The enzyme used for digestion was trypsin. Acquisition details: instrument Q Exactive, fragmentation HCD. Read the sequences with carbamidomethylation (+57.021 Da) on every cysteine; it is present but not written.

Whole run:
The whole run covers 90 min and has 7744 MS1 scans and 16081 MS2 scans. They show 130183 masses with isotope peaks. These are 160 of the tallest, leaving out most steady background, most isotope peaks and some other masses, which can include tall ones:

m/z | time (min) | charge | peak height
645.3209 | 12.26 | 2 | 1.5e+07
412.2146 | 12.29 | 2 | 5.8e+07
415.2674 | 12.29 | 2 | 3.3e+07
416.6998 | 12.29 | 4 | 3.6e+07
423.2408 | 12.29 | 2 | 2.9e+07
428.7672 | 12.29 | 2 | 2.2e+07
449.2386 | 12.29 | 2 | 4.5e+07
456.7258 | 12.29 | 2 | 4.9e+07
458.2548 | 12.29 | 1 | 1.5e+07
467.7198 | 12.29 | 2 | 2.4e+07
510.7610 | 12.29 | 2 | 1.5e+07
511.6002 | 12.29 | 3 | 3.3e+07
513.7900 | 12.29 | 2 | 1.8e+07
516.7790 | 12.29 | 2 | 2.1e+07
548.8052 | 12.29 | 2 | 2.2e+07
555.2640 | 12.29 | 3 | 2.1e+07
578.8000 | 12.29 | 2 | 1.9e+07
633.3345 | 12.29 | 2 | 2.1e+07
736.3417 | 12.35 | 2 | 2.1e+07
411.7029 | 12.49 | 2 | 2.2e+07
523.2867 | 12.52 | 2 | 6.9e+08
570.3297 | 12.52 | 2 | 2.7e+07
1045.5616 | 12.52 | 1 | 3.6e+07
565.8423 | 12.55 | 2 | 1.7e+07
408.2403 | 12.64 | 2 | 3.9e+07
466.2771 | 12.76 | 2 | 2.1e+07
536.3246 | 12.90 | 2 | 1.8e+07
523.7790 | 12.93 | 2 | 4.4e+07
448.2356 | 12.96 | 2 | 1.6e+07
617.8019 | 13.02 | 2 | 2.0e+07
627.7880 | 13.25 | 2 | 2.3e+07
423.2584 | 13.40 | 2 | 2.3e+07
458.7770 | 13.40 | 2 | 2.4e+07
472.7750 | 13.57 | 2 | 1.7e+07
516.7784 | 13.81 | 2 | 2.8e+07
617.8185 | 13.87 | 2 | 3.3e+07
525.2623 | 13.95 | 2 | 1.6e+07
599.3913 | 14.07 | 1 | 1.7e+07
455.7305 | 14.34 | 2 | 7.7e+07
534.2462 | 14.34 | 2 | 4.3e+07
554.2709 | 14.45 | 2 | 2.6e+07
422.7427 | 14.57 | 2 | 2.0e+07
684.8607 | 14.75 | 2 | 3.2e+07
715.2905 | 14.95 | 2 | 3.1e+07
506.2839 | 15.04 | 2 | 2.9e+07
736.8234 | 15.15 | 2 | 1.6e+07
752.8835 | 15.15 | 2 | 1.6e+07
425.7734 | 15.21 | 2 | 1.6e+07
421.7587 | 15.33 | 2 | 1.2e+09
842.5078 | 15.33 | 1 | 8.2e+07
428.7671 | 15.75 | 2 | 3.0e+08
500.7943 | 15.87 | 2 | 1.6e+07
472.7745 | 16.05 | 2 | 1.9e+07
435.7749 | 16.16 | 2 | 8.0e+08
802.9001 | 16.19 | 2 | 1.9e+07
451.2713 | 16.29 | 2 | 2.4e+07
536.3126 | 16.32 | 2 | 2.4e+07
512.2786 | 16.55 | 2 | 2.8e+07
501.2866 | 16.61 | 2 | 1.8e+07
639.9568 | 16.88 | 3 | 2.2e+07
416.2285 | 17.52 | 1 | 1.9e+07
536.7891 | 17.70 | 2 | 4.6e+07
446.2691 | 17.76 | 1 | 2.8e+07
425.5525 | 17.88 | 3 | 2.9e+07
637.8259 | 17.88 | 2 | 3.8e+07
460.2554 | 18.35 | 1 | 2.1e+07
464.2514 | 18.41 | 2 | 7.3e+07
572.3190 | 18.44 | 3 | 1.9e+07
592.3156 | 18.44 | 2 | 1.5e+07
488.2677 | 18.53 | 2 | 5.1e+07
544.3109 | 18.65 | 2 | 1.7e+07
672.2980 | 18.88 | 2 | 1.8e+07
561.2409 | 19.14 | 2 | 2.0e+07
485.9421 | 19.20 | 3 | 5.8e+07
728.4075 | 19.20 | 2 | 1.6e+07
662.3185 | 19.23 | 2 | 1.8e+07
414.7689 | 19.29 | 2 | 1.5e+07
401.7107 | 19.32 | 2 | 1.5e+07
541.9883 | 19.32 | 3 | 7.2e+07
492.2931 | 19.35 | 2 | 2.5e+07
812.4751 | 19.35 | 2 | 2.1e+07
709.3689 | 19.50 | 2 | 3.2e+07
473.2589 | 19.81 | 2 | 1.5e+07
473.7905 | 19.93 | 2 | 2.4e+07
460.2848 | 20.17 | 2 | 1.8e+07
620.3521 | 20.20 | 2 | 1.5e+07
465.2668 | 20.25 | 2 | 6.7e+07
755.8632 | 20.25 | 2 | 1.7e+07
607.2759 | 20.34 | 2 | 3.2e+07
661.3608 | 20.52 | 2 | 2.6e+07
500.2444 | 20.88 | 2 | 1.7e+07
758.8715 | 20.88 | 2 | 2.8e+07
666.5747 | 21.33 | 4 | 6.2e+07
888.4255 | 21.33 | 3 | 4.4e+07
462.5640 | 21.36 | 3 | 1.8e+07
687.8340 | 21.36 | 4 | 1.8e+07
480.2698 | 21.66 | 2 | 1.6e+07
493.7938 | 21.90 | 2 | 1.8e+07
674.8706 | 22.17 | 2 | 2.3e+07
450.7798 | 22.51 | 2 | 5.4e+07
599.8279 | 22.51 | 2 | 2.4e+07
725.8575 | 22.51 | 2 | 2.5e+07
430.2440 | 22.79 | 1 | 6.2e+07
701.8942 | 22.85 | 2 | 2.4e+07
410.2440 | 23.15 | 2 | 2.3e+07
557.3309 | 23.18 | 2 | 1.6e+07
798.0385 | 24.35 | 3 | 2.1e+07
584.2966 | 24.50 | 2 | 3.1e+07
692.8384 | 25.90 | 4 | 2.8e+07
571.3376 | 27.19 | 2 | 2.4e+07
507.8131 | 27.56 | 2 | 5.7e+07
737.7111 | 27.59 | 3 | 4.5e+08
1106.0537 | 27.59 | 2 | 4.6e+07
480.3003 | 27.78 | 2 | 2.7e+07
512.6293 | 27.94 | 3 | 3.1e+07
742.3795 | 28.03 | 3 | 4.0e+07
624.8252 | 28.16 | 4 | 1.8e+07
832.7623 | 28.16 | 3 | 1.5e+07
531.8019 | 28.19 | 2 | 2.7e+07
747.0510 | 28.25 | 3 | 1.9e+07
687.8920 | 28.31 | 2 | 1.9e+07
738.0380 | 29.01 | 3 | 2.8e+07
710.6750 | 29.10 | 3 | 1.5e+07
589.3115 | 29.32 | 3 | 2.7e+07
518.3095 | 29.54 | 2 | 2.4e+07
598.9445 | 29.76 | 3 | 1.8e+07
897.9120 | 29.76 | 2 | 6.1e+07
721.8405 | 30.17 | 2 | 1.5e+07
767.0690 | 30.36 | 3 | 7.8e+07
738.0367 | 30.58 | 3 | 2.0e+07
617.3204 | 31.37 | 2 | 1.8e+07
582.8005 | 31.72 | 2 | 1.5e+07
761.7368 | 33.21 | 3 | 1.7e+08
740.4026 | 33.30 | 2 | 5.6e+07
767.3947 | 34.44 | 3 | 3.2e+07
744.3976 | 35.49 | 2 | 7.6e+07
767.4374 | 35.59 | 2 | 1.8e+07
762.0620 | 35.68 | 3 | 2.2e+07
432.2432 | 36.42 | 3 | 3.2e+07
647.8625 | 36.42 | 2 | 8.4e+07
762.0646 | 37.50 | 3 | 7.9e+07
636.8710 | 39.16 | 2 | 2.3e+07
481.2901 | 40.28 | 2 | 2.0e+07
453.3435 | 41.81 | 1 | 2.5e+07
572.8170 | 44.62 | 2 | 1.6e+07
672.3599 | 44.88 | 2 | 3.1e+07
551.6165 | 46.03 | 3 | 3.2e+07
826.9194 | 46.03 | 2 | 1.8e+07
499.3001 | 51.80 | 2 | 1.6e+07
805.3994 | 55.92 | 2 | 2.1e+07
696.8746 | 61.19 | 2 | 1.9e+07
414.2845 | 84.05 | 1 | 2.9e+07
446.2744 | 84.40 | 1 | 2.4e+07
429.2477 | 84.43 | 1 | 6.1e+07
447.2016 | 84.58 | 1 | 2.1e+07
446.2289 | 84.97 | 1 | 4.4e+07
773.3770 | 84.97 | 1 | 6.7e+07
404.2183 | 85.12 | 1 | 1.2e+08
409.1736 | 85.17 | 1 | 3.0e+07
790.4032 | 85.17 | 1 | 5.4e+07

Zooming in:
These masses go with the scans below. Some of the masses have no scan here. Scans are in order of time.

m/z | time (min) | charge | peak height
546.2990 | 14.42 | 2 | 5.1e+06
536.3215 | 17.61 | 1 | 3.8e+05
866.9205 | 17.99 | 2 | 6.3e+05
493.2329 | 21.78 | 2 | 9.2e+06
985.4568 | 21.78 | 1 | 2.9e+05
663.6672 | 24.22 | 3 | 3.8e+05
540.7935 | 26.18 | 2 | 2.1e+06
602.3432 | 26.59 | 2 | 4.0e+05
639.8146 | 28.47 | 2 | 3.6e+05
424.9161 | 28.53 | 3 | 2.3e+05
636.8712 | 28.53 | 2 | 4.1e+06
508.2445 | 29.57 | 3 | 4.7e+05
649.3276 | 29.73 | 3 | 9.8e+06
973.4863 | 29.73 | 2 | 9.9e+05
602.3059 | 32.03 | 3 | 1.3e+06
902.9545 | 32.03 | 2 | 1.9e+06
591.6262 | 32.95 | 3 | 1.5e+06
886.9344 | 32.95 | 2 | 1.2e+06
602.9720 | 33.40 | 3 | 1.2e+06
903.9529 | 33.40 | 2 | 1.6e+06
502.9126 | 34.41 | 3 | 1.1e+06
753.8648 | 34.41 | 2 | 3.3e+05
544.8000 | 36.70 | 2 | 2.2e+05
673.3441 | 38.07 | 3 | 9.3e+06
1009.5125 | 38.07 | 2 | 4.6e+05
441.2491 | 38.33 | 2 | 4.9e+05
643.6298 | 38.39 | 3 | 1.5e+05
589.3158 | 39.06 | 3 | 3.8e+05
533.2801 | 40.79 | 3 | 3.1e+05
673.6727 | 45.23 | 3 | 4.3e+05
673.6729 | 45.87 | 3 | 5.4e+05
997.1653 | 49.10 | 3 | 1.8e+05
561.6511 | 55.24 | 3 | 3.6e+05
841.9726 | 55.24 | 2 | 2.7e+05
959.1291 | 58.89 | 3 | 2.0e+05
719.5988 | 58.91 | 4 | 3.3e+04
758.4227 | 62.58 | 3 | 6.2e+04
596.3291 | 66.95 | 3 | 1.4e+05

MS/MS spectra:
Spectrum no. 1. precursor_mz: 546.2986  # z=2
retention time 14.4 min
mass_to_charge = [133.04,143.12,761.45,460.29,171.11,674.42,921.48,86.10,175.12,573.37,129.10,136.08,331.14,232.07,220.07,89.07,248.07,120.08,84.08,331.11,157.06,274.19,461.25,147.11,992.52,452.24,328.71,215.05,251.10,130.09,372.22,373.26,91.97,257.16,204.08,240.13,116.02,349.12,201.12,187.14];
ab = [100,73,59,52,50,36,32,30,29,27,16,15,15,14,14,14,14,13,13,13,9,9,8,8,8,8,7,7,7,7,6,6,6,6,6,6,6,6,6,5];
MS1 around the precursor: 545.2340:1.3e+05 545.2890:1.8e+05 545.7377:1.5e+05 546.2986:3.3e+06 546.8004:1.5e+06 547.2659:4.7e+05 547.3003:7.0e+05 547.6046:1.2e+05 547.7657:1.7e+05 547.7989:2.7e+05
What each peak is:
86.10 imm L/I
133.04 imm C(cam)
143.12 a2
171.11 b2
175.12 y1
201.12 internal IS
204.08 internal AC-CO
220.07 internal CS-CO
232.07 internal AC
248.07 internal CS
257.16 y2-NH3
274.19 y2
328.71 y6-H2O++
331.11 internal CST-H2O
331.14 b3
349.12 internal CST
372.22 y7-H2O++
373.26 y3
452.24 y8-H2O++
460.29 y4
461.25 y8++
573.37 y5
674.42 y6
761.45 y7
921.48 y8
992.52 y9
Plausible peptides:
1) VACSTISVVR [99%]

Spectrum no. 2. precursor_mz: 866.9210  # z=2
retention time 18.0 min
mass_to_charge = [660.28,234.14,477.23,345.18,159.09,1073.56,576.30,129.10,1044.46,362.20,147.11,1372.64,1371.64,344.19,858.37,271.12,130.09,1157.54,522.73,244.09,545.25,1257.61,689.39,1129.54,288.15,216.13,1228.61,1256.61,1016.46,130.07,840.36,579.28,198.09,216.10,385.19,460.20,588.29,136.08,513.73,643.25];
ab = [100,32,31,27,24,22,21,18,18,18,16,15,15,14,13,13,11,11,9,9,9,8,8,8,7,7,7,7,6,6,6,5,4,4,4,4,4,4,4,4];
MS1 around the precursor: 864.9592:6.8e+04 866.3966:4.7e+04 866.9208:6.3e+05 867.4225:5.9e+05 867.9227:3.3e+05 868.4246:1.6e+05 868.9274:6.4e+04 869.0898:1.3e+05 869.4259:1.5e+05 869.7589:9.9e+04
What each peak is:
129.10 y1-H2O
130.09 y1-NH3
147.11 y1
159.09 imm W
198.09 internal QS-H2O
216.10 internal QS
216.13 y2-H2O
234.14 y2
244.09 internal DQ
271.12 b2-NH3
288.15 b2
344.19 y3-H2O
345.18 y3-NH3
362.20 y3
385.19 internal PTW
460.20 y4-NH3
477.23 y4
513.73 b8-H2O++
522.73 b8++
545.25 b4
576.30 y5
579.28 b9++
643.25 b5-NH3
660.28 b5
689.39 y6
840.36 b7-H2O
858.37 b7
1016.46 a8
1044.46 b8
1073.56 y9
1129.54 a9
1157.54 b9
1228.61 a10
1256.61 b10
1257.61 b10 M+1
1371.64 b11
1372.64 b11 M+1
Plausible peptides:
1) MRQEDPTWIVDQSK [99%]

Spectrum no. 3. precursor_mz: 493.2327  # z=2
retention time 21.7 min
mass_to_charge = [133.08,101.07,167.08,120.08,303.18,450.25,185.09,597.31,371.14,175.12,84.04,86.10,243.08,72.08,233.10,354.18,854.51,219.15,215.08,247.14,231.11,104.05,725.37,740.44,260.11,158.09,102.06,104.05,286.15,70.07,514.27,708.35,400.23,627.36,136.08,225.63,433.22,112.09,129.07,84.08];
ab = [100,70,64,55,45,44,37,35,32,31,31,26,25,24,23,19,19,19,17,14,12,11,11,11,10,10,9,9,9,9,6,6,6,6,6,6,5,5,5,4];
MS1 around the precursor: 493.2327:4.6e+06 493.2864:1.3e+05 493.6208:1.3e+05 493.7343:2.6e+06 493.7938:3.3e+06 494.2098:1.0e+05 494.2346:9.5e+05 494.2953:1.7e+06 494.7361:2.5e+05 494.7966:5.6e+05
What each peak is:
84.04 imm E-H2O
101.07 imm Q
102.06 a1
104.05 imm M
112.09 imm R-NH3
120.08 imm F
129.07 internal GA
158.09 y1-NH3
175.12 y1
225.63 y4++
233.10 a2
243.08 b2-H2O
260.11 internal MQ
286.15 y3-NH3
303.18 y3
371.14 b3-H2O
433.22 y4-NH3
450.25 y4
597.31 y5
708.35 y6-NH3
725.37 y6
Plausible peptides:
1) EMQFFGAR [99%]

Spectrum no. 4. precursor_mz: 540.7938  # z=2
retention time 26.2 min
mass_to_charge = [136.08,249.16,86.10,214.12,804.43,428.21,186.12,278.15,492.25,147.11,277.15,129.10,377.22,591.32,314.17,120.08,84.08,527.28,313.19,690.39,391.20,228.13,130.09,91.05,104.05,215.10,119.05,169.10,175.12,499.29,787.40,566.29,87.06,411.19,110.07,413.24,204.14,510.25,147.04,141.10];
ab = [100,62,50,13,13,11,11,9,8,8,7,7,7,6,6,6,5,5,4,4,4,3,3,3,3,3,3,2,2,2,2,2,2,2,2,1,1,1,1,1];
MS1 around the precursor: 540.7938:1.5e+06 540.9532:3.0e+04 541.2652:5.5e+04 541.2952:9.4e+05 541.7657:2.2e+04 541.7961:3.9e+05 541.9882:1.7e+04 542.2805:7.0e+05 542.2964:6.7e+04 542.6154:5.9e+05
What each peak is:
84.08 imm K-NH3
86.10 imm L/I
87.06 imm N
104.05 imm M
129.10 y1-H2O
130.09 y1-NH3
136.08 imm Y
147.11 y1
186.12 internal NV-CO
214.12 internal NV
215.10 internal VD
228.13 internal IN
249.16 a2
277.15 b2
278.15 y2
313.19 internal NVV
314.17 internal VVD
377.22 y3
391.20 b3
413.24 internal VVDV
428.21 internal NVVD
492.25 y4
591.32 y5
690.39 y6
787.40 y7-NH3
804.43 y7
Plausible peptides:
1) YINVVDVMK [99%]

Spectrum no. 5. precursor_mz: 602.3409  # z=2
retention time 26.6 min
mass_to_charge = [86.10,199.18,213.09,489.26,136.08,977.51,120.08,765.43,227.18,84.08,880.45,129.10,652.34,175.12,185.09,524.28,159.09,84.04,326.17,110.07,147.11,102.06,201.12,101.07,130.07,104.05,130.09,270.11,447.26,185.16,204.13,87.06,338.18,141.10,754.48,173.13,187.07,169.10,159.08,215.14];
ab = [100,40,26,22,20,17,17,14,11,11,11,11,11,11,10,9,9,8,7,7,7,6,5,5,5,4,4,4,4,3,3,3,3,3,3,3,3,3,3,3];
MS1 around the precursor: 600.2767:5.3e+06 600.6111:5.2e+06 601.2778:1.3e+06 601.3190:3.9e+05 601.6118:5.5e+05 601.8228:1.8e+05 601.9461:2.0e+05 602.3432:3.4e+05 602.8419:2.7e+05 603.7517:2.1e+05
What each peak is:
84.04 imm Q-NH3
86.10 imm L/I
101.07 imm Q
136.08 imm Y
175.12 y1
185.09 internal PD-CO
199.18 a2
213.09 internal PD
227.18 b2
326.17 internal LPD
338.18 y2
489.26 y8++
524.28 y4
652.34 y5
765.43 y6
880.45 y7
977.51 y8
Plausible peptides:
1) ILPDIQSVYR [99%]

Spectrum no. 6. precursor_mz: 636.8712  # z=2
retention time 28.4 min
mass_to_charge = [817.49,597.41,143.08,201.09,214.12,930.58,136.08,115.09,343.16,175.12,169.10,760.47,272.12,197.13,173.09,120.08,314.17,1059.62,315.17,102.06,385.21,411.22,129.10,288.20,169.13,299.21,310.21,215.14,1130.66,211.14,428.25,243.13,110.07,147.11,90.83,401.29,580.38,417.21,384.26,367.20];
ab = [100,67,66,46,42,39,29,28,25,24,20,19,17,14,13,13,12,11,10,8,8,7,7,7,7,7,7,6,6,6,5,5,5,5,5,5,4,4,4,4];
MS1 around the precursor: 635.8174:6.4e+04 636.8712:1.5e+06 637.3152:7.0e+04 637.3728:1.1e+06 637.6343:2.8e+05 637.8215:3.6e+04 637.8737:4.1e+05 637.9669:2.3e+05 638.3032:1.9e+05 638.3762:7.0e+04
What each peak is:
102.06 imm E
115.09 a2
136.08 imm Y
143.08 b2
169.13 internal PV-CO
173.09 internal AE-CO
175.12 y1
197.13 internal PV
201.09 internal AE
214.12 b3
215.14 internal EL-CO
243.13 internal EL
272.12 internal AAE
288.20 y2
310.21 internal PVI
314.17 internal AEL
315.17 a4
343.16 b4
384.26 y3-NH3
385.21 internal AAEL
401.29 y3
417.21 internal GYPV
580.38 y5-NH3
597.41 y5
760.47 y6
817.49 y7
930.58 y8
1059.62 y9
1130.66 y10
Plausible peptides:
1) AAAELGYPVIIR [99%]

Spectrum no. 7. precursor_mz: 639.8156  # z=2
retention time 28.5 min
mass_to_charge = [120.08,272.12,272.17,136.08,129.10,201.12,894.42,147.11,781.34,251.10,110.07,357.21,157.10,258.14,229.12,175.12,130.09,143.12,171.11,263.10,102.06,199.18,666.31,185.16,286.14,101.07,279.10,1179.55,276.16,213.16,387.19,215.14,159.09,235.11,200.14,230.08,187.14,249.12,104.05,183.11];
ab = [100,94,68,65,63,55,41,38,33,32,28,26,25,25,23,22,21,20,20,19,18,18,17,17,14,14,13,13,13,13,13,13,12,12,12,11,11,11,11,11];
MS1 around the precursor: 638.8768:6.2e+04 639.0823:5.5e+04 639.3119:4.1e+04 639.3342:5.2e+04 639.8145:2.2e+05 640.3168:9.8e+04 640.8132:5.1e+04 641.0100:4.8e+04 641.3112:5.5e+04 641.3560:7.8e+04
What each peak is:
102.06 imm E
120.08 imm F
129.10 a2
130.09 y1-NH3
147.11 y1
157.10 b2
201.12 internal DI-CO
229.12 internal DI
230.08 internal DN
258.14 y2-H2O
272.12 b3
276.16 y2
286.14 internal GDI
387.19 y3-H2O
666.31 y5
781.34 y6
894.42 y7
1179.55 y10
Plausible peptides:
1) VGDILDNFEEK [99%]

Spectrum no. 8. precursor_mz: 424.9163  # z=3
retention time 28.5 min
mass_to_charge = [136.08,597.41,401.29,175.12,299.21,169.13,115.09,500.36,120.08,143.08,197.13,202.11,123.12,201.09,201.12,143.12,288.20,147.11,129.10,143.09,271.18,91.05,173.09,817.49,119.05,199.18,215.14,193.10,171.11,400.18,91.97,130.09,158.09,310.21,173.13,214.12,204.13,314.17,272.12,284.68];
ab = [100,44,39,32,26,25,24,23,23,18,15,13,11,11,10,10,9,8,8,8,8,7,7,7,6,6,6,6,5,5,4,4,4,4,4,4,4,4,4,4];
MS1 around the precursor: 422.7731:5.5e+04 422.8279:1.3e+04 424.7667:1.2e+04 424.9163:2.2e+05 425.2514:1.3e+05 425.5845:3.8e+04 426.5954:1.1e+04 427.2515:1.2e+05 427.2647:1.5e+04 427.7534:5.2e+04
Same neutral mass as scan 6, at another charge and at about the same time. Shared peaks include scan 6's b2, b3, y1, y2, y3, y5 and y7.
What each peak is:
115.09 a2
136.08 imm Y
143.08 b2
143.12 internal LG-CO
158.09 y1-NH3
169.13 internal PV-CO
171.11 internal LG
173.09 internal AE-CO
175.12 y1
197.13 internal PV
201.09 internal AE
214.12 b3
271.18 y2-NH3
272.12 internal AAE
288.20 y2
299.21 y5++
310.21 internal PVI
314.17 internal AEL
401.29 y3
500.36 y4
597.41 y5
817.49 y7
Plausible peptides:
1) AAAELGYPVIIR [99%]

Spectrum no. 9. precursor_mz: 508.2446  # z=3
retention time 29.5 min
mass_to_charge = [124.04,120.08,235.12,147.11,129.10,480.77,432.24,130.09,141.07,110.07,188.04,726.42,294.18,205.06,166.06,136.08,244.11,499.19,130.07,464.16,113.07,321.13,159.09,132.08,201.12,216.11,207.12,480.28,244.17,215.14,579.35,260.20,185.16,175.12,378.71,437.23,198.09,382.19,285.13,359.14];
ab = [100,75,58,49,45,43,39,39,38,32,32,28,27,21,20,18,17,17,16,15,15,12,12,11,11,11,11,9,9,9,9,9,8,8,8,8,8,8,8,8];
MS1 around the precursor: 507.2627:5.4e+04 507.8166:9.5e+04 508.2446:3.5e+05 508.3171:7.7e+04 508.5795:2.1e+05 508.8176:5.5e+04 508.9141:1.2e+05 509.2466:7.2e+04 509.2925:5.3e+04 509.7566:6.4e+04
What each peak is:
110.07 imm H
120.08 imm F
129.10 y1-H2O
130.09 y1-NH3
141.07 b2-CH4SO
147.11 y1
159.09 imm W
198.09 b3-CH4SO
205.06 b2
207.12 internal PH-CO
216.11 internal GW-CO
235.12 internal PH
244.11 internal GW
285.13 internal HF
294.18 y2
359.14 internal GWD
382.19 internal PHF
432.24 y7++
480.28 y4
480.77 y8++
499.19 b5-CH4SO
579.35 y5
726.42 y6
Plausible peptides:
1) GM[Oxidation]GWDPHFVSVFK [99%]

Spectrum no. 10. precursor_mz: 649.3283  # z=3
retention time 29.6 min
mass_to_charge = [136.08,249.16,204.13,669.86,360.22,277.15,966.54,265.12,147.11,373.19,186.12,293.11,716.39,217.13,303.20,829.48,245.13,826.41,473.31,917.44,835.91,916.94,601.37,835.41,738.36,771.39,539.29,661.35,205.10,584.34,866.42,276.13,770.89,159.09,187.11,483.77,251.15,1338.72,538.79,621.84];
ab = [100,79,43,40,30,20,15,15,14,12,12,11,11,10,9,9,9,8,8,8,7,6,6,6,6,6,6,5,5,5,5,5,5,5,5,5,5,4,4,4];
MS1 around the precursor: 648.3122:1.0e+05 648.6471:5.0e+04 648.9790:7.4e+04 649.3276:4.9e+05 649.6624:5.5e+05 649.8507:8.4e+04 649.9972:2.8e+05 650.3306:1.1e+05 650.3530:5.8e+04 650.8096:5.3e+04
What each peak is:
136.08 imm Y
147.11 y1
186.12 y2-H2O
187.11 y2-NH3
204.13 y2
217.13 internal PF-CO
245.13 internal PF
249.16 a2
251.15 internal HL
265.12 internal YE-CO
276.13 internal FQ
277.15 b2
293.11 internal YE
303.20 y3
360.22 y4
373.19 internal PFQ
473.31 y5
483.77 y9++
538.79 y10-H2O++
539.29 y10-NH3++
584.34 y6-NH3
601.37 y6
661.35 y12-NH3++
669.86 y12++
716.39 y7
738.36 internal PFQHLD
770.89 y14++
771.39 y14++ M+1
826.41 y15-H2O++
829.48 y8
835.41 y15++
835.91 y15++ M+1
916.94 y16++
917.44 y16++ M+1
966.54 y9
1338.72 y12
Plausible peptides:
1) IYESDPFQHLDQIGVGK [99%]

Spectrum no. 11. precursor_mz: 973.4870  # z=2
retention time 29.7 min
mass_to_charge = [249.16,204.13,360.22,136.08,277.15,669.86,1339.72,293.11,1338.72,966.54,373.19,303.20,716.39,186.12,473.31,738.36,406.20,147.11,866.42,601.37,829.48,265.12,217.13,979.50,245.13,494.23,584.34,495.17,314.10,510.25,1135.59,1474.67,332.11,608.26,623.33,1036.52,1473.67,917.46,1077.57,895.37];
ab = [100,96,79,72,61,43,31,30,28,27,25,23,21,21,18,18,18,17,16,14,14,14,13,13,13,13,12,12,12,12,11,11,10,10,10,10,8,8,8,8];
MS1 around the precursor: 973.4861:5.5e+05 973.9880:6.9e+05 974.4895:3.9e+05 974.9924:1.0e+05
Same neutral mass as scan 10, in a different charge state and at about the same time. The peaks in common include scan 10's y4, y5, y6, y7, y8, y9, y12 and y12++.
What each peak is:
136.08 imm Y
147.11 y1
186.12 y2-H2O
204.13 y2
217.13 internal PF-CO
245.13 internal PF
249.16 a2
265.12 internal YE-CO
277.15 b2
293.11 internal YE
303.20 y3
314.10 internal ESD-H2O
332.11 internal ESD
360.22 y4
373.19 internal PFQ
406.20 b3
473.31 y5
494.23 internal QHLD
495.17 internal YESD
510.25 internal PFQH
584.34 y6-NH3
601.37 y6
608.26 b5
623.33 internal PFQHL
669.86 y12++
716.39 y7
738.36 internal PFQHLD
829.48 y8
966.54 y9
1077.57 y10-NH3
1338.72 y12
1339.72 y12 M+1
1473.67 b12
1474.67 b12 M+1
Plausible peptides:
1) IYESDPFQHLDQIGVGK [99%]

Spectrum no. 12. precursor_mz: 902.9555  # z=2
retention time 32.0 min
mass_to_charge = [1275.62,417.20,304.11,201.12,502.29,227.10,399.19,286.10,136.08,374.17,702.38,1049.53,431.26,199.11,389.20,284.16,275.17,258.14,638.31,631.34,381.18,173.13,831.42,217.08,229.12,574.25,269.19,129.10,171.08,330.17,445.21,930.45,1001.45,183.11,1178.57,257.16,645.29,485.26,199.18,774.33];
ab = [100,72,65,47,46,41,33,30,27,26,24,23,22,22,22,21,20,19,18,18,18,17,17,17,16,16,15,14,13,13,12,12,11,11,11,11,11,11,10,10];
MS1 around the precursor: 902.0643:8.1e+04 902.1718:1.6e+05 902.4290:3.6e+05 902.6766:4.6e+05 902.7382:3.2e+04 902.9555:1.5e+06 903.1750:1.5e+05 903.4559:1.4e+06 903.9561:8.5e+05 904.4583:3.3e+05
What each peak is:
129.10 y1-H2O
173.13 a2
183.11 b2-H2O
199.11 internal PE-CO
201.12 b2
217.08 internal TD
227.10 internal PE
229.12 internal DL
257.16 y2-H2O
258.14 y2-NH3
275.17 y2
284.16 b3-H2O
286.10 internal STD-H2O
304.11 internal STD
330.17 internal TDL
374.17 internal PEF
389.20 a4
399.19 b4-H2O
417.20 b4
431.26 y4
445.21 internal PEFA
502.29 y5
574.25 internal PEFAE
631.34 y6
638.31 y12++
645.29 internal PEFAEA
702.38 y7
831.42 y8
1049.53 y10
1178.57 y11
1275.62 y12
Plausible peptides:
1) LSTDLPEFAEAEAGVQK [99%]

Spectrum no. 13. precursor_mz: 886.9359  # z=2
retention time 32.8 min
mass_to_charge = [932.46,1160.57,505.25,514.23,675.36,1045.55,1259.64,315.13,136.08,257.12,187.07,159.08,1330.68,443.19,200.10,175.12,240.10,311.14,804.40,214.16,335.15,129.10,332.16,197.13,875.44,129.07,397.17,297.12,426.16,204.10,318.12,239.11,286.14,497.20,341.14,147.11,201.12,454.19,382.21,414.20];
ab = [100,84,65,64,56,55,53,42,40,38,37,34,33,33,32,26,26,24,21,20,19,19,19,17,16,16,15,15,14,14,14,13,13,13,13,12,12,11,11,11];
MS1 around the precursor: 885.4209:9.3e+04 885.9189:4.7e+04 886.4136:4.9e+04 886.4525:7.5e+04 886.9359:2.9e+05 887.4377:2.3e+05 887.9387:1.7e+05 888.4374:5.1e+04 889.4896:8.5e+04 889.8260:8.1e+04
What each peak is:
129.07 internal GA
159.08 a2
175.12 y1
187.07 b2
200.10 internal AQ
257.12 internal QQ
286.14 internal AVD
297.12 b3-H2O
315.13 b3
318.12 y2-NH3
335.15 y2
414.20 internal QAVD
426.16 b4-NH3
443.19 b4
497.20 b5-NH3
505.25 y4
514.23 b5
675.36 y6
804.40 y7
875.44 y8
932.46 y9
1045.55 y10
1160.57 y11
1259.64 y12
1330.68 y13
Plausible peptides:
1) DAQQAVDLGAEGIGLCR [99%]

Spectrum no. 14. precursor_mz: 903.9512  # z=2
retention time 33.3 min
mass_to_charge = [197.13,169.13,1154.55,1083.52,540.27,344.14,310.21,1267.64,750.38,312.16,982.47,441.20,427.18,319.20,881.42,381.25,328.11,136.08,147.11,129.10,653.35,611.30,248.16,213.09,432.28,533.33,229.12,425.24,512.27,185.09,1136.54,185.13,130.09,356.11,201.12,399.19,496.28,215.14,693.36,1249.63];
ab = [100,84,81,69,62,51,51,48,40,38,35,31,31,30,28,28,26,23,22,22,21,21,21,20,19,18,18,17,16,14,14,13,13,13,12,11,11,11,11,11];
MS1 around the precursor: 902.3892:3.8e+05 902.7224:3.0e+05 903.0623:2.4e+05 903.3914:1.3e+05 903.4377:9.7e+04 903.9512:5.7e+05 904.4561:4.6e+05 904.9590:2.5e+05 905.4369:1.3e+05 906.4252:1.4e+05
What each peak is:
129.10 y1-H2O
130.09 y1-NH3
147.11 y1
169.13 internal PV-CO
185.09 internal DP-CO
185.13 internal LA
197.13 internal PV
201.12 a2
213.09 internal DP
215.14 internal TL
229.12 b2
248.16 y2
310.21 internal PVL
312.16 internal DPV
319.20 y3
328.11 internal DDP
344.14 b3
381.25 internal PVLA
425.24 internal DPVL
427.18 internal DDPV
432.28 y4
441.20 b4
512.27 a5
533.33 y5
540.27 b5
653.35 b6
693.36 y6
750.38 y7
881.42 y8
982.47 y9
1083.52 y10
1136.54 y11-H2O
1154.55 y11
1249.63 y12-H2O
1267.64 y12
Plausible peptides:
1) IDDPVLATTMGCTLATK [99%]

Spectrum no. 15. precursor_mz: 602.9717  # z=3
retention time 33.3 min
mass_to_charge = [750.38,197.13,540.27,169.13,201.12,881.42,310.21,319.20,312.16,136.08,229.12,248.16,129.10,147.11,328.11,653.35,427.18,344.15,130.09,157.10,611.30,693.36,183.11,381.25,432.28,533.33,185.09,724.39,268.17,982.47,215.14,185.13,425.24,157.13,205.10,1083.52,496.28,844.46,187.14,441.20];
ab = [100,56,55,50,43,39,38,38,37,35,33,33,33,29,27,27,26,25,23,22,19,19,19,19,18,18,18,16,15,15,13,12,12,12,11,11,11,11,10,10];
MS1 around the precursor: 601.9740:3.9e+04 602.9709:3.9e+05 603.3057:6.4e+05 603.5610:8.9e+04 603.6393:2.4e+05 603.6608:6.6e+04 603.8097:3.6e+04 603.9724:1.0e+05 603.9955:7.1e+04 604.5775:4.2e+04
The same neutral mass as scan 14, at another charge and at about the same time. Shared peaks include scan 14's y3, y4, y5, y6, y7, y8, y9 and y10.
What each peak is:
129.10 y1-H2O
130.09 y1-NH3
147.11 y1
157.13 internal LA-CO
169.13 internal PV-CO
185.13 internal LA
187.14 internal TL-CO
197.13 internal PV
201.12 a2
215.14 internal TL
229.12 b2
248.16 y2
310.21 internal PVL
312.16 internal DPV
319.20 y3
328.11 internal DDP
344.15 b3
381.25 internal PVLA
425.24 internal DPVL
427.18 internal DDPV
432.28 y4
441.20 b4
533.33 y5
540.27 b5
653.35 b6
693.36 y6
724.39 b7
750.38 y7
881.42 y8
982.47 y9
1083.52 y10
Plausible peptides:
1) IDDPVLATTMGCTLATK [99%]

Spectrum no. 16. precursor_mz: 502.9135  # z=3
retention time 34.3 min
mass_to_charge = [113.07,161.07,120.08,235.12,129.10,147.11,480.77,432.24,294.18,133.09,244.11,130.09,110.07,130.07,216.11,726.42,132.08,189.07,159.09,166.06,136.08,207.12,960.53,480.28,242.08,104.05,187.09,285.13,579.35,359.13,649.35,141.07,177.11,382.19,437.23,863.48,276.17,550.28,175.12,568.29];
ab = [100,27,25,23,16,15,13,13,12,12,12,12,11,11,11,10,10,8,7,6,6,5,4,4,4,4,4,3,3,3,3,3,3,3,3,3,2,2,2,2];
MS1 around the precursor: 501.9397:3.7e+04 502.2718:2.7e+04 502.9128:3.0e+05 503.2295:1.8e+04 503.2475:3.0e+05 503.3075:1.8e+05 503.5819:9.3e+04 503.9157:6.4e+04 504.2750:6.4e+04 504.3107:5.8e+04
Relative to scan 9, this peptide measures about 15.99 Da lighter. Recurring here: that scan's y1, y2, y4, y5, y6, y7++ and y8++. Moved by the same mass: scan 9's b2 to 189.07.
What each peak is:
104.05 imm M
110.07 imm H
120.08 imm F
129.10 y1-H2O
130.09 y1-NH3
147.11 y1
159.09 imm W
161.07 a2
189.07 b2
207.12 internal PH-CO
216.11 internal GW-CO
235.12 internal PH
244.11 internal GW
276.17 y2-H2O
285.13 internal HF
294.18 y2
359.13 internal GWD
382.19 internal PHF
432.24 y7++
480.28 y4
480.77 y8++
568.29 internal PHFVS
579.35 y5
726.42 y6
863.48 y7
960.53 y8
Plausible peptides:
1) GMGWDPHFVSVFK [99%]

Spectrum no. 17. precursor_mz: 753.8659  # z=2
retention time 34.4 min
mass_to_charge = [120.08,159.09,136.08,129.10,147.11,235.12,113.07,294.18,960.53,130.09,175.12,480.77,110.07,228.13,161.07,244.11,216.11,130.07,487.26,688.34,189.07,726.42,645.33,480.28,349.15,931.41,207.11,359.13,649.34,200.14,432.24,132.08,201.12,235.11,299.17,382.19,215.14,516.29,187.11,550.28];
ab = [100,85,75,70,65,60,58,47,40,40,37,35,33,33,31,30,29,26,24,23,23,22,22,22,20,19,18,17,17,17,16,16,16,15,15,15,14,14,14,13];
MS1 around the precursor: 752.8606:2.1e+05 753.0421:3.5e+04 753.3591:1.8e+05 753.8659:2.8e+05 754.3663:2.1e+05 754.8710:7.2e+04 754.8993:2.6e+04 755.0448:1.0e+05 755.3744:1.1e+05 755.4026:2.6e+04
Same neutral mass as scan 16, at another charge and at about the same time. The peaks in common include that scan's b2, y1, y2, y4, y6, y7++, y8 and y8++.
What each peak is:
110.07 imm H
120.08 imm F
129.10 y1-H2O
130.09 y1-NH3
147.11 y1
159.09 imm W
161.07 a2
187.11 internal VS
189.07 b2
216.11 internal GW-CO
235.12 internal PH
244.11 internal GW
294.18 y2
359.13 internal GWD
382.19 internal PHF
432.24 y7++
480.28 y4
480.77 y8++
726.42 y6
960.53 y8
Plausible peptides:
1) GMGWDPHFVSVFK [99%]

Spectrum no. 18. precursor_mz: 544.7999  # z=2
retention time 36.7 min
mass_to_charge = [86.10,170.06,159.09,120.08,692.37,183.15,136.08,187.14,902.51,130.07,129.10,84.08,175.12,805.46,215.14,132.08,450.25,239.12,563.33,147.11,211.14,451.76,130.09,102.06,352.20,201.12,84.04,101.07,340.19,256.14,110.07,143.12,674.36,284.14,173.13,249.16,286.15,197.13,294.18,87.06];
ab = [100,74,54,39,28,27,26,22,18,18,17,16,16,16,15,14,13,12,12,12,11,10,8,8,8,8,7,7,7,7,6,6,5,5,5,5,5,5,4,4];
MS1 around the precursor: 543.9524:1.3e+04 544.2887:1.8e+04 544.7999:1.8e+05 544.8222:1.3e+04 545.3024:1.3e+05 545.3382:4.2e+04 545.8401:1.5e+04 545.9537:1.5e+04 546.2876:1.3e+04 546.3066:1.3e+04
What each peak is:
84.04 imm E-H2O
86.10 imm L/I
101.07 imm Q
102.06 imm E
120.08 imm F
159.09 imm W
175.12 y1
183.15 internal PI-CO
211.14 internal PI
256.14 a2
284.14 b2
286.15 y2-NH3
340.19 internal PIE
450.25 y3
451.76 y7++
563.33 y4
674.36 y5-H2O
692.37 y5
805.46 y6
902.51 y7
Plausible peptides:
1) WPIEIFQR [99%]

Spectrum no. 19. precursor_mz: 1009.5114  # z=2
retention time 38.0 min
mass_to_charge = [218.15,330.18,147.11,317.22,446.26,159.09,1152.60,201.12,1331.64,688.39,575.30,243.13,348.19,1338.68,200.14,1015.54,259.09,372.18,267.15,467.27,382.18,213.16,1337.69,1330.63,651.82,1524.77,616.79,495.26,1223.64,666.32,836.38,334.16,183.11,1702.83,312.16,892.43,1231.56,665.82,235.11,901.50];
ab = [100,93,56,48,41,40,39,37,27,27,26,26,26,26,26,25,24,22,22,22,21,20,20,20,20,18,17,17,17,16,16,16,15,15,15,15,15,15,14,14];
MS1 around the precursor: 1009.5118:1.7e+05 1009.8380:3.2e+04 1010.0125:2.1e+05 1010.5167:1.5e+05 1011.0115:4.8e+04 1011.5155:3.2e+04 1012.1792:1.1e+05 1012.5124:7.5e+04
What each peak is:
147.11 y1
159.09 imm W
183.11 b2-H2O
200.14 y2-H2O
201.12 b2
213.16 internal VL
218.15 y2
235.11 internal SF
243.13 internal LE
259.09 internal EE
317.22 y3
330.18 b3-H2O
334.16 internal FW
348.19 b3
372.18 internal LEE
382.18 internal SFF
446.26 y4
467.27 a4
495.26 b4
575.30 y5
665.82 b11++
666.32 b11++ M+1
688.39 y6
892.43 b15-NH3++
901.50 y8
1015.54 y9
1152.60 y10
1223.64 y11
1231.56 b10
1330.63 b11
1331.64 b11 M+1
1337.69 y12
1338.68 y12 M+1
Plausible peptides:
1) LSFFWNAHNNVLEEVAK [99%]

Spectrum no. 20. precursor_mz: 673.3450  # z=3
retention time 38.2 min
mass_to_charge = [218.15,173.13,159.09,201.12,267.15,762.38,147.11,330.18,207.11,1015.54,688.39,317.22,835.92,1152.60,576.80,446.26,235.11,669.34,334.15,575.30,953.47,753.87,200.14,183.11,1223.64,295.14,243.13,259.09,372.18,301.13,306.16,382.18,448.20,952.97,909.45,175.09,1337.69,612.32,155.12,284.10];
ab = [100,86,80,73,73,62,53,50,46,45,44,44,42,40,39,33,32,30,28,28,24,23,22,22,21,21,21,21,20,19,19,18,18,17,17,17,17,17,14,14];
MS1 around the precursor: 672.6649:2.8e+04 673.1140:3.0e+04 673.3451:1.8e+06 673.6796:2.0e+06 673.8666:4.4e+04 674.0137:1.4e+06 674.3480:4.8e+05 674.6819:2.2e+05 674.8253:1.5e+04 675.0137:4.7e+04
Same neutral mass as scan 19, in a different charge state and at about the same time. Shared peaks include that scan's y3, y4, y5, y6, y9, y10, y11 and y12.
What each peak is:
147.11 y1
159.09 imm W
173.13 a2
183.11 b2-H2O
200.14 y2-H2O
201.12 b2
207.11 internal SF-CO
218.15 y2
235.11 internal SF
243.13 internal LE
259.09 internal EE
267.15 internal FF-CO
295.14 internal FF
301.13 internal WN
306.16 internal FW-CO
317.22 y3
330.18 b3-H2O
334.15 internal FW
372.18 internal LEE
382.18 internal SFF
446.26 y4
448.20 internal FWN
575.30 y5
576.80 y10++
612.32 y11++
669.34 y12++
688.39 y6
753.87 y13-NH3++
762.38 y13++
835.92 y14++
909.45 y15++
952.97 y16++
953.47 y16++ M+1
1015.54 y9
1152.60 y10
1223.64 y11
1337.69 y12
Plausible peptides:
1) LSFFWNAHNNVLEEVAK [99%]

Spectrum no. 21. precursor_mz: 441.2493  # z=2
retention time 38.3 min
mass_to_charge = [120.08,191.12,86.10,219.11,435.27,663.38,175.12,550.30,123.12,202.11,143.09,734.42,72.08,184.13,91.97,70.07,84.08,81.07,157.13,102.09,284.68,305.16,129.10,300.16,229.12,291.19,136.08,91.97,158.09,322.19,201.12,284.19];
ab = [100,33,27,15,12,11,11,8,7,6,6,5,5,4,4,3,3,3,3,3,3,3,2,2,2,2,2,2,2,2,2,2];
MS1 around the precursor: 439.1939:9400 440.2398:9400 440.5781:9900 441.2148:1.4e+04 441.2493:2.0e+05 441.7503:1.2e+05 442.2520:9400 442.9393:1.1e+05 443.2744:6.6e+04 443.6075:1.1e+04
What each peak is:
86.10 imm L/I
120.08 imm F
158.09 y1-NH3
175.12 y1
191.12 a2
201.12 internal LD-CO
219.11 b2
229.12 internal LD
300.16 internal ALD
305.16 y2-NH3
322.19 y2
435.27 y3
550.30 y4
663.38 y5
734.42 y6
Plausible peptides:
1) FALDLFR [95%]

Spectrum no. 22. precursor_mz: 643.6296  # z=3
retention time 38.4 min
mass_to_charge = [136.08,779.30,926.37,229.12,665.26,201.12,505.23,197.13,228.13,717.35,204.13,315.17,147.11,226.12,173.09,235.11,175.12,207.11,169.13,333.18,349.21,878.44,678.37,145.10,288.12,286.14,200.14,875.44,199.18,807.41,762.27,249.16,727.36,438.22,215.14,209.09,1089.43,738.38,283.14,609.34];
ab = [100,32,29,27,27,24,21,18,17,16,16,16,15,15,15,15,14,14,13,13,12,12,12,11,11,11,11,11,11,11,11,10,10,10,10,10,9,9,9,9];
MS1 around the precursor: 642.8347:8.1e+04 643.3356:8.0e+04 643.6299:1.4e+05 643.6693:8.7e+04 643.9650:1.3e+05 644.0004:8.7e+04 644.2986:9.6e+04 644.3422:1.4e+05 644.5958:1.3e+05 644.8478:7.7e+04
What each peak is:
136.08 imm Y
147.11 y1
200.14 internal NL-CO
201.12 a2
204.13 y2
228.13 internal NL
229.12 b2
286.14 internal LGD
315.17 y3-H2O
333.18 y3
505.23 y5
665.26 y6
727.36 b7
762.27 y7-NH3
779.30 y7
926.37 y8
1089.43 y9
Plausible peptides:
1) VEVNLGDLYFNCGDEGK [99%]

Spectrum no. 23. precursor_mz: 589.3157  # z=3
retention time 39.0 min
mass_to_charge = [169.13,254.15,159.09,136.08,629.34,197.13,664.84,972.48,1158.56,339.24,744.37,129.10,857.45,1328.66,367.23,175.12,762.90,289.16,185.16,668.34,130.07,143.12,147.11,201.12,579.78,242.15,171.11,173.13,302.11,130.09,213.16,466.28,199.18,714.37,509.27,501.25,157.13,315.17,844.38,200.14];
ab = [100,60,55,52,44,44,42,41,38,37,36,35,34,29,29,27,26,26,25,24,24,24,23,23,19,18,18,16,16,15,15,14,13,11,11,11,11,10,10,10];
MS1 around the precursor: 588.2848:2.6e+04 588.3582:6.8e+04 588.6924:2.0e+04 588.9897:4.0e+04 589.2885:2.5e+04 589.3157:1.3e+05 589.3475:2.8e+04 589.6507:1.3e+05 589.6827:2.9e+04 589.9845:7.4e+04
What each peak is:
129.10 y1-H2O
130.09 y1-NH3
136.08 imm Y
143.12 internal GL-CO
147.11 y1
159.09 imm W
169.13 internal PV-CO
171.11 internal GL
197.13 internal PV
242.15 b3
254.15 internal PVG
302.11 internal WD
315.17 y4++
367.23 internal GLPV
466.28 y3
579.78 y8++
629.34 y4
664.84 y10++
668.34 internal PVGLWD
714.37 y11++
744.37 y5
762.90 y12++
857.45 y6
972.48 y7
1158.56 y8
1328.66 y10
Plausible peptides:
1) AGLPVGLWDLDYYRK [99%]

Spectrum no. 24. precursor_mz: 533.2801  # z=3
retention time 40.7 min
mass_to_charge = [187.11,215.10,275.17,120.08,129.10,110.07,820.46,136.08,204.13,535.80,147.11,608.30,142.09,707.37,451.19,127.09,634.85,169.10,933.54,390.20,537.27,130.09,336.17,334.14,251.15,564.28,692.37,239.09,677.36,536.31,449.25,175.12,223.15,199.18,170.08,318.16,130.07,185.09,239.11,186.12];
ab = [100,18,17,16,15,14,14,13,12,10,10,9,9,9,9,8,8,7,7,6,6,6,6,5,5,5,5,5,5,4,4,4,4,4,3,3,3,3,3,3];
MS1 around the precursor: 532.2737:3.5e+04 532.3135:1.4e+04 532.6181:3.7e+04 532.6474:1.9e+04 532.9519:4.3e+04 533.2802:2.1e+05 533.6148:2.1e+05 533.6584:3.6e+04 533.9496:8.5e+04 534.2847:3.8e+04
What each peak is: no ion series assigned
Plausible peptides: no reliable match

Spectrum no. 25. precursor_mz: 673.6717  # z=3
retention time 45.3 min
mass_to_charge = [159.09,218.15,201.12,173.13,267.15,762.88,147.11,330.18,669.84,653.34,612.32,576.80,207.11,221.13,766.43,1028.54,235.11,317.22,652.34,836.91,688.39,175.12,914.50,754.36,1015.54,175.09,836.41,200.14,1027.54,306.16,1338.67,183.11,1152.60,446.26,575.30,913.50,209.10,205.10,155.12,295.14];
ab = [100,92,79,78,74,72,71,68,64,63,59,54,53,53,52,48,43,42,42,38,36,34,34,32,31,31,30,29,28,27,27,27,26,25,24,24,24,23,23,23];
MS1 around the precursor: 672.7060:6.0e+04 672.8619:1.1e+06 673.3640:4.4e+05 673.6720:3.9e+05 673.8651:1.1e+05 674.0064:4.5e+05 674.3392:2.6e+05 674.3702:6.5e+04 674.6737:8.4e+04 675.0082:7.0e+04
Against scan 20, this peptide measures about 0.98 Da heavier. Shared peaks include that scan's y3, y4, y5, y6, y9, y10, y10++ and y11++. Moved by the same mass, divided by the ion's charge: scan 20's y12 to 1338.67, y12++ to 669.84, y13++ to 762.88, y14++ to 836.41.
What each peak is:
147.11 y1
159.09 imm W
173.13 a2
183.11 b2-H2O
200.14 y2-H2O
201.12 b2
207.11 internal SF-CO
209.10 internal AH
218.15 y2
235.11 internal SF
267.15 internal FF-CO
295.14 internal FF
317.22 y3
330.18 b3-H2O
446.26 y4
575.30 y5
576.80 y10++
612.32 y11++
669.84 y12++
688.39 y6
754.36 y13-NH3++
762.88 y13++
836.41 y14++
836.91 y14++ M+1
1015.54 y9
1152.60 y10
1338.67 y12
Plausible peptides:
1) LSFFWN[Deamidated]AHNNVLEEVAK [99%]

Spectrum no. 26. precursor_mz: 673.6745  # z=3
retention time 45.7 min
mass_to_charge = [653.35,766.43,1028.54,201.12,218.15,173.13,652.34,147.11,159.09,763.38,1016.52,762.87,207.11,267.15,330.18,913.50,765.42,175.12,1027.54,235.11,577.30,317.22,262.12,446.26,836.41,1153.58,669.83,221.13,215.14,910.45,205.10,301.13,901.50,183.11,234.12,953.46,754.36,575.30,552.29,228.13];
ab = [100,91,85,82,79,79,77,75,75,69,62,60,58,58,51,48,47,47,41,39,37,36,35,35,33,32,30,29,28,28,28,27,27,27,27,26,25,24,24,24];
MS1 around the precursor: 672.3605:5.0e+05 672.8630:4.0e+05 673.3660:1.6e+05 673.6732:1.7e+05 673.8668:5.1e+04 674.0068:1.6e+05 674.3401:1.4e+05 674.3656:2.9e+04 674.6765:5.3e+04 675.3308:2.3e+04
Same precursor as scan 25 and at about the same time. A modification may sit on another residue here, which would move the fragments between the two sites. Recurring here: scan 25's y1, y2, y3, y4, y5, y12++, y13++ and y14++.
What each peak is:
147.11 y1
159.09 imm W
173.13 a2
183.11 b2-H2O
201.12 b2
207.11 internal SF-CO
218.15 y2
235.11 internal SF
301.13 internal WN
317.22 y3
330.18 b3-H2O
446.26 y4
575.30 y5
577.30 y10++
669.83 y12++
754.36 y13-NH3++
762.87 y13++
763.38 y13++ M+1
836.41 y14++
901.50 y8
953.46 y16++
1016.52 y9
1153.58 y10
Plausible peptides:
1) LSFFWNAHN[Deamidated]NVLEEVAK [95%]

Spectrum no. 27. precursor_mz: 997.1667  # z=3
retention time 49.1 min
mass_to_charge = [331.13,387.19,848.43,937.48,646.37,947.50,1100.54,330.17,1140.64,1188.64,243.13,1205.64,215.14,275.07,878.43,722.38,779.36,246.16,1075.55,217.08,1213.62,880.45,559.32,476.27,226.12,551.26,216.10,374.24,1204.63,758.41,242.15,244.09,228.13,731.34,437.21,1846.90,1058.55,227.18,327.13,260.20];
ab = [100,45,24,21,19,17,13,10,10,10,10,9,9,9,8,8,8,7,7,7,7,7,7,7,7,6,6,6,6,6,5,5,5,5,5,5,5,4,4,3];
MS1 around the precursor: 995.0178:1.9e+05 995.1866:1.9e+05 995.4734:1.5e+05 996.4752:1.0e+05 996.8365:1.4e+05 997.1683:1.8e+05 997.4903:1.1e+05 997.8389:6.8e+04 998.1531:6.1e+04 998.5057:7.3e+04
What each peak is:
215.14 b2
260.20 y2
374.24 y3
559.32 y5
722.38 y6
731.34 b13-H2O++
880.45 y8
937.48 y9
1100.54 y10
1213.62 y11
Plausible peptides:
1) LTNKDYNEN[Deamidated]GLSELLALYGSAYNANIK [40%]
2) LTN[Deamidated]KDYNENGLSELLALYGSAYNANIK [40%]
3) LTNKDYN[Deamidated]ENGLSELLALYGSAYNANIK [5%]
Too few site-determining ions to place the modification firmly.

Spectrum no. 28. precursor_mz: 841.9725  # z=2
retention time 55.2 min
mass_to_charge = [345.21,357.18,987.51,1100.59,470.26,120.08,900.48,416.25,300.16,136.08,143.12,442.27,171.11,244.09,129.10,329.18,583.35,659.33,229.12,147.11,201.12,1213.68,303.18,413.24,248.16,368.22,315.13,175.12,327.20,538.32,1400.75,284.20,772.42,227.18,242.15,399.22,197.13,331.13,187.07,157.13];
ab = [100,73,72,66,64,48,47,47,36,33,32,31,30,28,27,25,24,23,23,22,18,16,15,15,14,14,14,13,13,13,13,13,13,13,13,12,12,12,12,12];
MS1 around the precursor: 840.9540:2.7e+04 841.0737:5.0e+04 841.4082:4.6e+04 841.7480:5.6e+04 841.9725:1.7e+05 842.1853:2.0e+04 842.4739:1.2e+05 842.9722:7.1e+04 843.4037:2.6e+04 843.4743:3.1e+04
What each peak is:
129.10 y1-H2O
143.12 a2
147.11 y1
171.11 b2
187.07 internal DA
201.12 internal LS
227.18 internal II
229.12 internal ID
242.15 internal GAI
244.09 internal NE
248.16 y2
284.20 b3
300.16 internal IDA
315.13 internal NEA
327.20 y3-H2O
329.18 internal LSGA
345.21 y3
357.18 internal INE
399.22 b4
413.24 internal IIDA
416.25 y4
442.27 a5
470.26 b5
583.35 b6
659.33 y6
772.42 y7
900.48 y9
987.51 y10
1100.59 y11
1213.68 y12
Plausible peptides:
1) GIIDAILSGAINEAPTK [99%]

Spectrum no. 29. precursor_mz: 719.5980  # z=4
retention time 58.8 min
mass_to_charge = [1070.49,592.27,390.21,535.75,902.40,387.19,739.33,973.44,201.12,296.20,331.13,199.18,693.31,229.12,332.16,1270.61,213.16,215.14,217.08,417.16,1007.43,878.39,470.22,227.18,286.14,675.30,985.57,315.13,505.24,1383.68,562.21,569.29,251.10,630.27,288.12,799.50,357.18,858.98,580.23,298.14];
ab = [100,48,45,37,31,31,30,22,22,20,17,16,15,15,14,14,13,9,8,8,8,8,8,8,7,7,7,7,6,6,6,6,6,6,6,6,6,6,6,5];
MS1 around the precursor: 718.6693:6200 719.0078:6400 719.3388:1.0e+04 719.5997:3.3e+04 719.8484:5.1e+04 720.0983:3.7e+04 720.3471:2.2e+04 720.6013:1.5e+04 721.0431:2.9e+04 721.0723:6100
What each peak is:
201.12 internal VT
213.16 internal VI
215.14 internal IT
217.08 internal TD
229.12 internal EV
286.14 internal DAV
288.12 internal TDA
315.13 internal GQE
332.16 internal PAY
357.18 internal QEV
387.19 internal VTDA
390.21 y3
417.16 b4
505.24 y4
535.75 y9++
562.21 b5-H2O
580.23 b5
592.27 y5
675.30 b6-H2O
693.31 b6
739.33 y6
878.39 b8
902.40 y7
973.44 y8
1007.43 b9
1070.49 y9
1270.61 y11
1383.68 y12
Plausible peptides:
1) TAEDYLGQEVTDAVITVPAYFSDSQR [99%]

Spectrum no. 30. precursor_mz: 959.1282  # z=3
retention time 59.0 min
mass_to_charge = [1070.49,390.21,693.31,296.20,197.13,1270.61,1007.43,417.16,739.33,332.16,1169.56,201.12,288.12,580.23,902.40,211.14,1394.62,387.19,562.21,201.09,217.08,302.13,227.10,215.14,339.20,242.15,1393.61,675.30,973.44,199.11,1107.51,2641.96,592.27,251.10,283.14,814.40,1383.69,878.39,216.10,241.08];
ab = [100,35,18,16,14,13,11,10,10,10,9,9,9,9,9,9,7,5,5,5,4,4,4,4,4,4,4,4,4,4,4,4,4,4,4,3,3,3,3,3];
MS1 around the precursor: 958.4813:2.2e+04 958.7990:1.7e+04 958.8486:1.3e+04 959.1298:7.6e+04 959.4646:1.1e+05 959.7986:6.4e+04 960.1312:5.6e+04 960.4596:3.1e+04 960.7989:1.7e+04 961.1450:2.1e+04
Same neutral mass as scan 29, in a different charge state and at about the same time. The peaks in common include scan 29's y3, y5, y6, y7, y8, y9, y11 and y12.
What each peak is:
197.13 internal VP
201.09 internal AE
201.12 internal VT
215.14 internal IT
216.10 internal SQ
217.08 internal TD
288.12 internal TDA
302.13 b3
332.16 internal PAY
387.19 internal VTDA
390.21 y3
417.16 b4
562.21 b5-H2O
580.23 b5
592.27 y5
675.30 b6-H2O
693.31 b6
739.33 y6
878.39 b8
902.40 y7
973.44 y8
1007.43 b9
1070.49 y9
1169.56 y10
1270.61 y11
1383.69 y12
1393.61 b13
Plausible peptides:
1) TAEDYLGQEVTDAVITVPAYFSDSQR [99%]

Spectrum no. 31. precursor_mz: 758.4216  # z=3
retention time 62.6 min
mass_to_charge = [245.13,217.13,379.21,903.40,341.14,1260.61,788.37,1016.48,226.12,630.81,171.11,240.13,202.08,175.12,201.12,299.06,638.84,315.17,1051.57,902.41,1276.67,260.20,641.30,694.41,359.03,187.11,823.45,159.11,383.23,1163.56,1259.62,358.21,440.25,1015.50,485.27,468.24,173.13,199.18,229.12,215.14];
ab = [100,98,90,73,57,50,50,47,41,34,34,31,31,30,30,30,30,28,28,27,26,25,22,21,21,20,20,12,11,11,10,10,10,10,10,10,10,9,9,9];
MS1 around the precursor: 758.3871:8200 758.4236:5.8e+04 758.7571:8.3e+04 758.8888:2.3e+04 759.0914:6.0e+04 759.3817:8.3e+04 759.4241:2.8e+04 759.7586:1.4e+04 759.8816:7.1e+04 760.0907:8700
What each peak is: no ion series assigned
Plausible peptides: not identified

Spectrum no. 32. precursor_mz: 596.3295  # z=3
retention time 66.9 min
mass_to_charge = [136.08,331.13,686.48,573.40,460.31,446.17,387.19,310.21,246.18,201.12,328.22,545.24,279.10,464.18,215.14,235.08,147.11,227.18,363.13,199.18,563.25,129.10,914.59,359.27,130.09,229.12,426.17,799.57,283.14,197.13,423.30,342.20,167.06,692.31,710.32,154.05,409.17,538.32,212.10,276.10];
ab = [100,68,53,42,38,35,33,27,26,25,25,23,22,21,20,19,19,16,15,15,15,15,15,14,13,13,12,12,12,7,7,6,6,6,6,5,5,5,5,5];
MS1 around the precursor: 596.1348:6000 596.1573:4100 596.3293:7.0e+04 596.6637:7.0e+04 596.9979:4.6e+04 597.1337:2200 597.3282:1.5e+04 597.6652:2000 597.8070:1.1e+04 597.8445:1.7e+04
What each peak is: no ion series assigned
Plausible peptides: unidentified

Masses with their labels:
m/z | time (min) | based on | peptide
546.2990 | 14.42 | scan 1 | VACSTISVVR
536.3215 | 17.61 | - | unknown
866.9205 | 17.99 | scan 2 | MRQEDPTWIVDQSK
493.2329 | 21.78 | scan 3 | EMQFFGAR
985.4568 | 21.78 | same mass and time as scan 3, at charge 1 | EMQFFGAR
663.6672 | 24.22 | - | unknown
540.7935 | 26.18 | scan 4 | YINVVDVMK
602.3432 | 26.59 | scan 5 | ILPDIQSVYR
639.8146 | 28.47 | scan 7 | VGDILDNFEEK
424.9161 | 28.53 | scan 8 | AAAELGYPVIIR
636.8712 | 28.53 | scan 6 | AAAELGYPVIIR
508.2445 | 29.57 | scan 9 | GM[Oxidation]GWDPHFVSVFK
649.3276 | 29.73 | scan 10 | IYESDPFQHLDQIGVGK
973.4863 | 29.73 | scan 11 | IYESDPFQHLDQIGVGK
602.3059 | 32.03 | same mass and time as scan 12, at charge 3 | LSTDLPEFAEAEAGVQK
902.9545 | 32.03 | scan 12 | LSTDLPEFAEAEAGVQK
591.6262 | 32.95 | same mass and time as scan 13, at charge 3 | DAQQAVDLGAEGIGLCR
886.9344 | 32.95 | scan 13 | DAQQAVDLGAEGIGLCR
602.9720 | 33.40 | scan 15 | IDDPVLATTMGCTLATK
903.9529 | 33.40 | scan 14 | IDDPVLATTMGCTLATK
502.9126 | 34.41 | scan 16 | GMGWDPHFVSVFK
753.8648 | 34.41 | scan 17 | GMGWDPHFVSVFK
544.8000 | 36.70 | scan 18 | WPIEIFQR
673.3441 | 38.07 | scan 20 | LSFFWNAHNNVLEEVAK
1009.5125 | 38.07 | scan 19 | LSFFWNAHNNVLEEVAK
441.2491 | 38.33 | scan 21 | FALDLFR
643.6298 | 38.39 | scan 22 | VEVNLGDLYFNCGDEGK
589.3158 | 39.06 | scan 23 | AGLPVGLWDLDYYRK
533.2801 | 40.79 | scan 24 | unknown
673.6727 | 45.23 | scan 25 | LSFFWN[Deamidated]AHNNVLEEVAK
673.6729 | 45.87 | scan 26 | LSFFWNAHN[Deamidated]NVLEEVAK
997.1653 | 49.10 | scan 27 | LTNKDYNEN[Deamidated]GLSELLALYGSAYNANIK (site uncertain)
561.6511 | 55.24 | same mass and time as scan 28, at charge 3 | GIIDAILSGAINEAPTK
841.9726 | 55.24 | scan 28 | GIIDAILSGAINEAPTK
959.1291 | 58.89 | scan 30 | TAEDYLGQEVTDAVITVPAYFSDSQR
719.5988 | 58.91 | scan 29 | TAEDYLGQEVTDAVITVPAYFSDSQR
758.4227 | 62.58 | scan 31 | unknown
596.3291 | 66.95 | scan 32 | unknown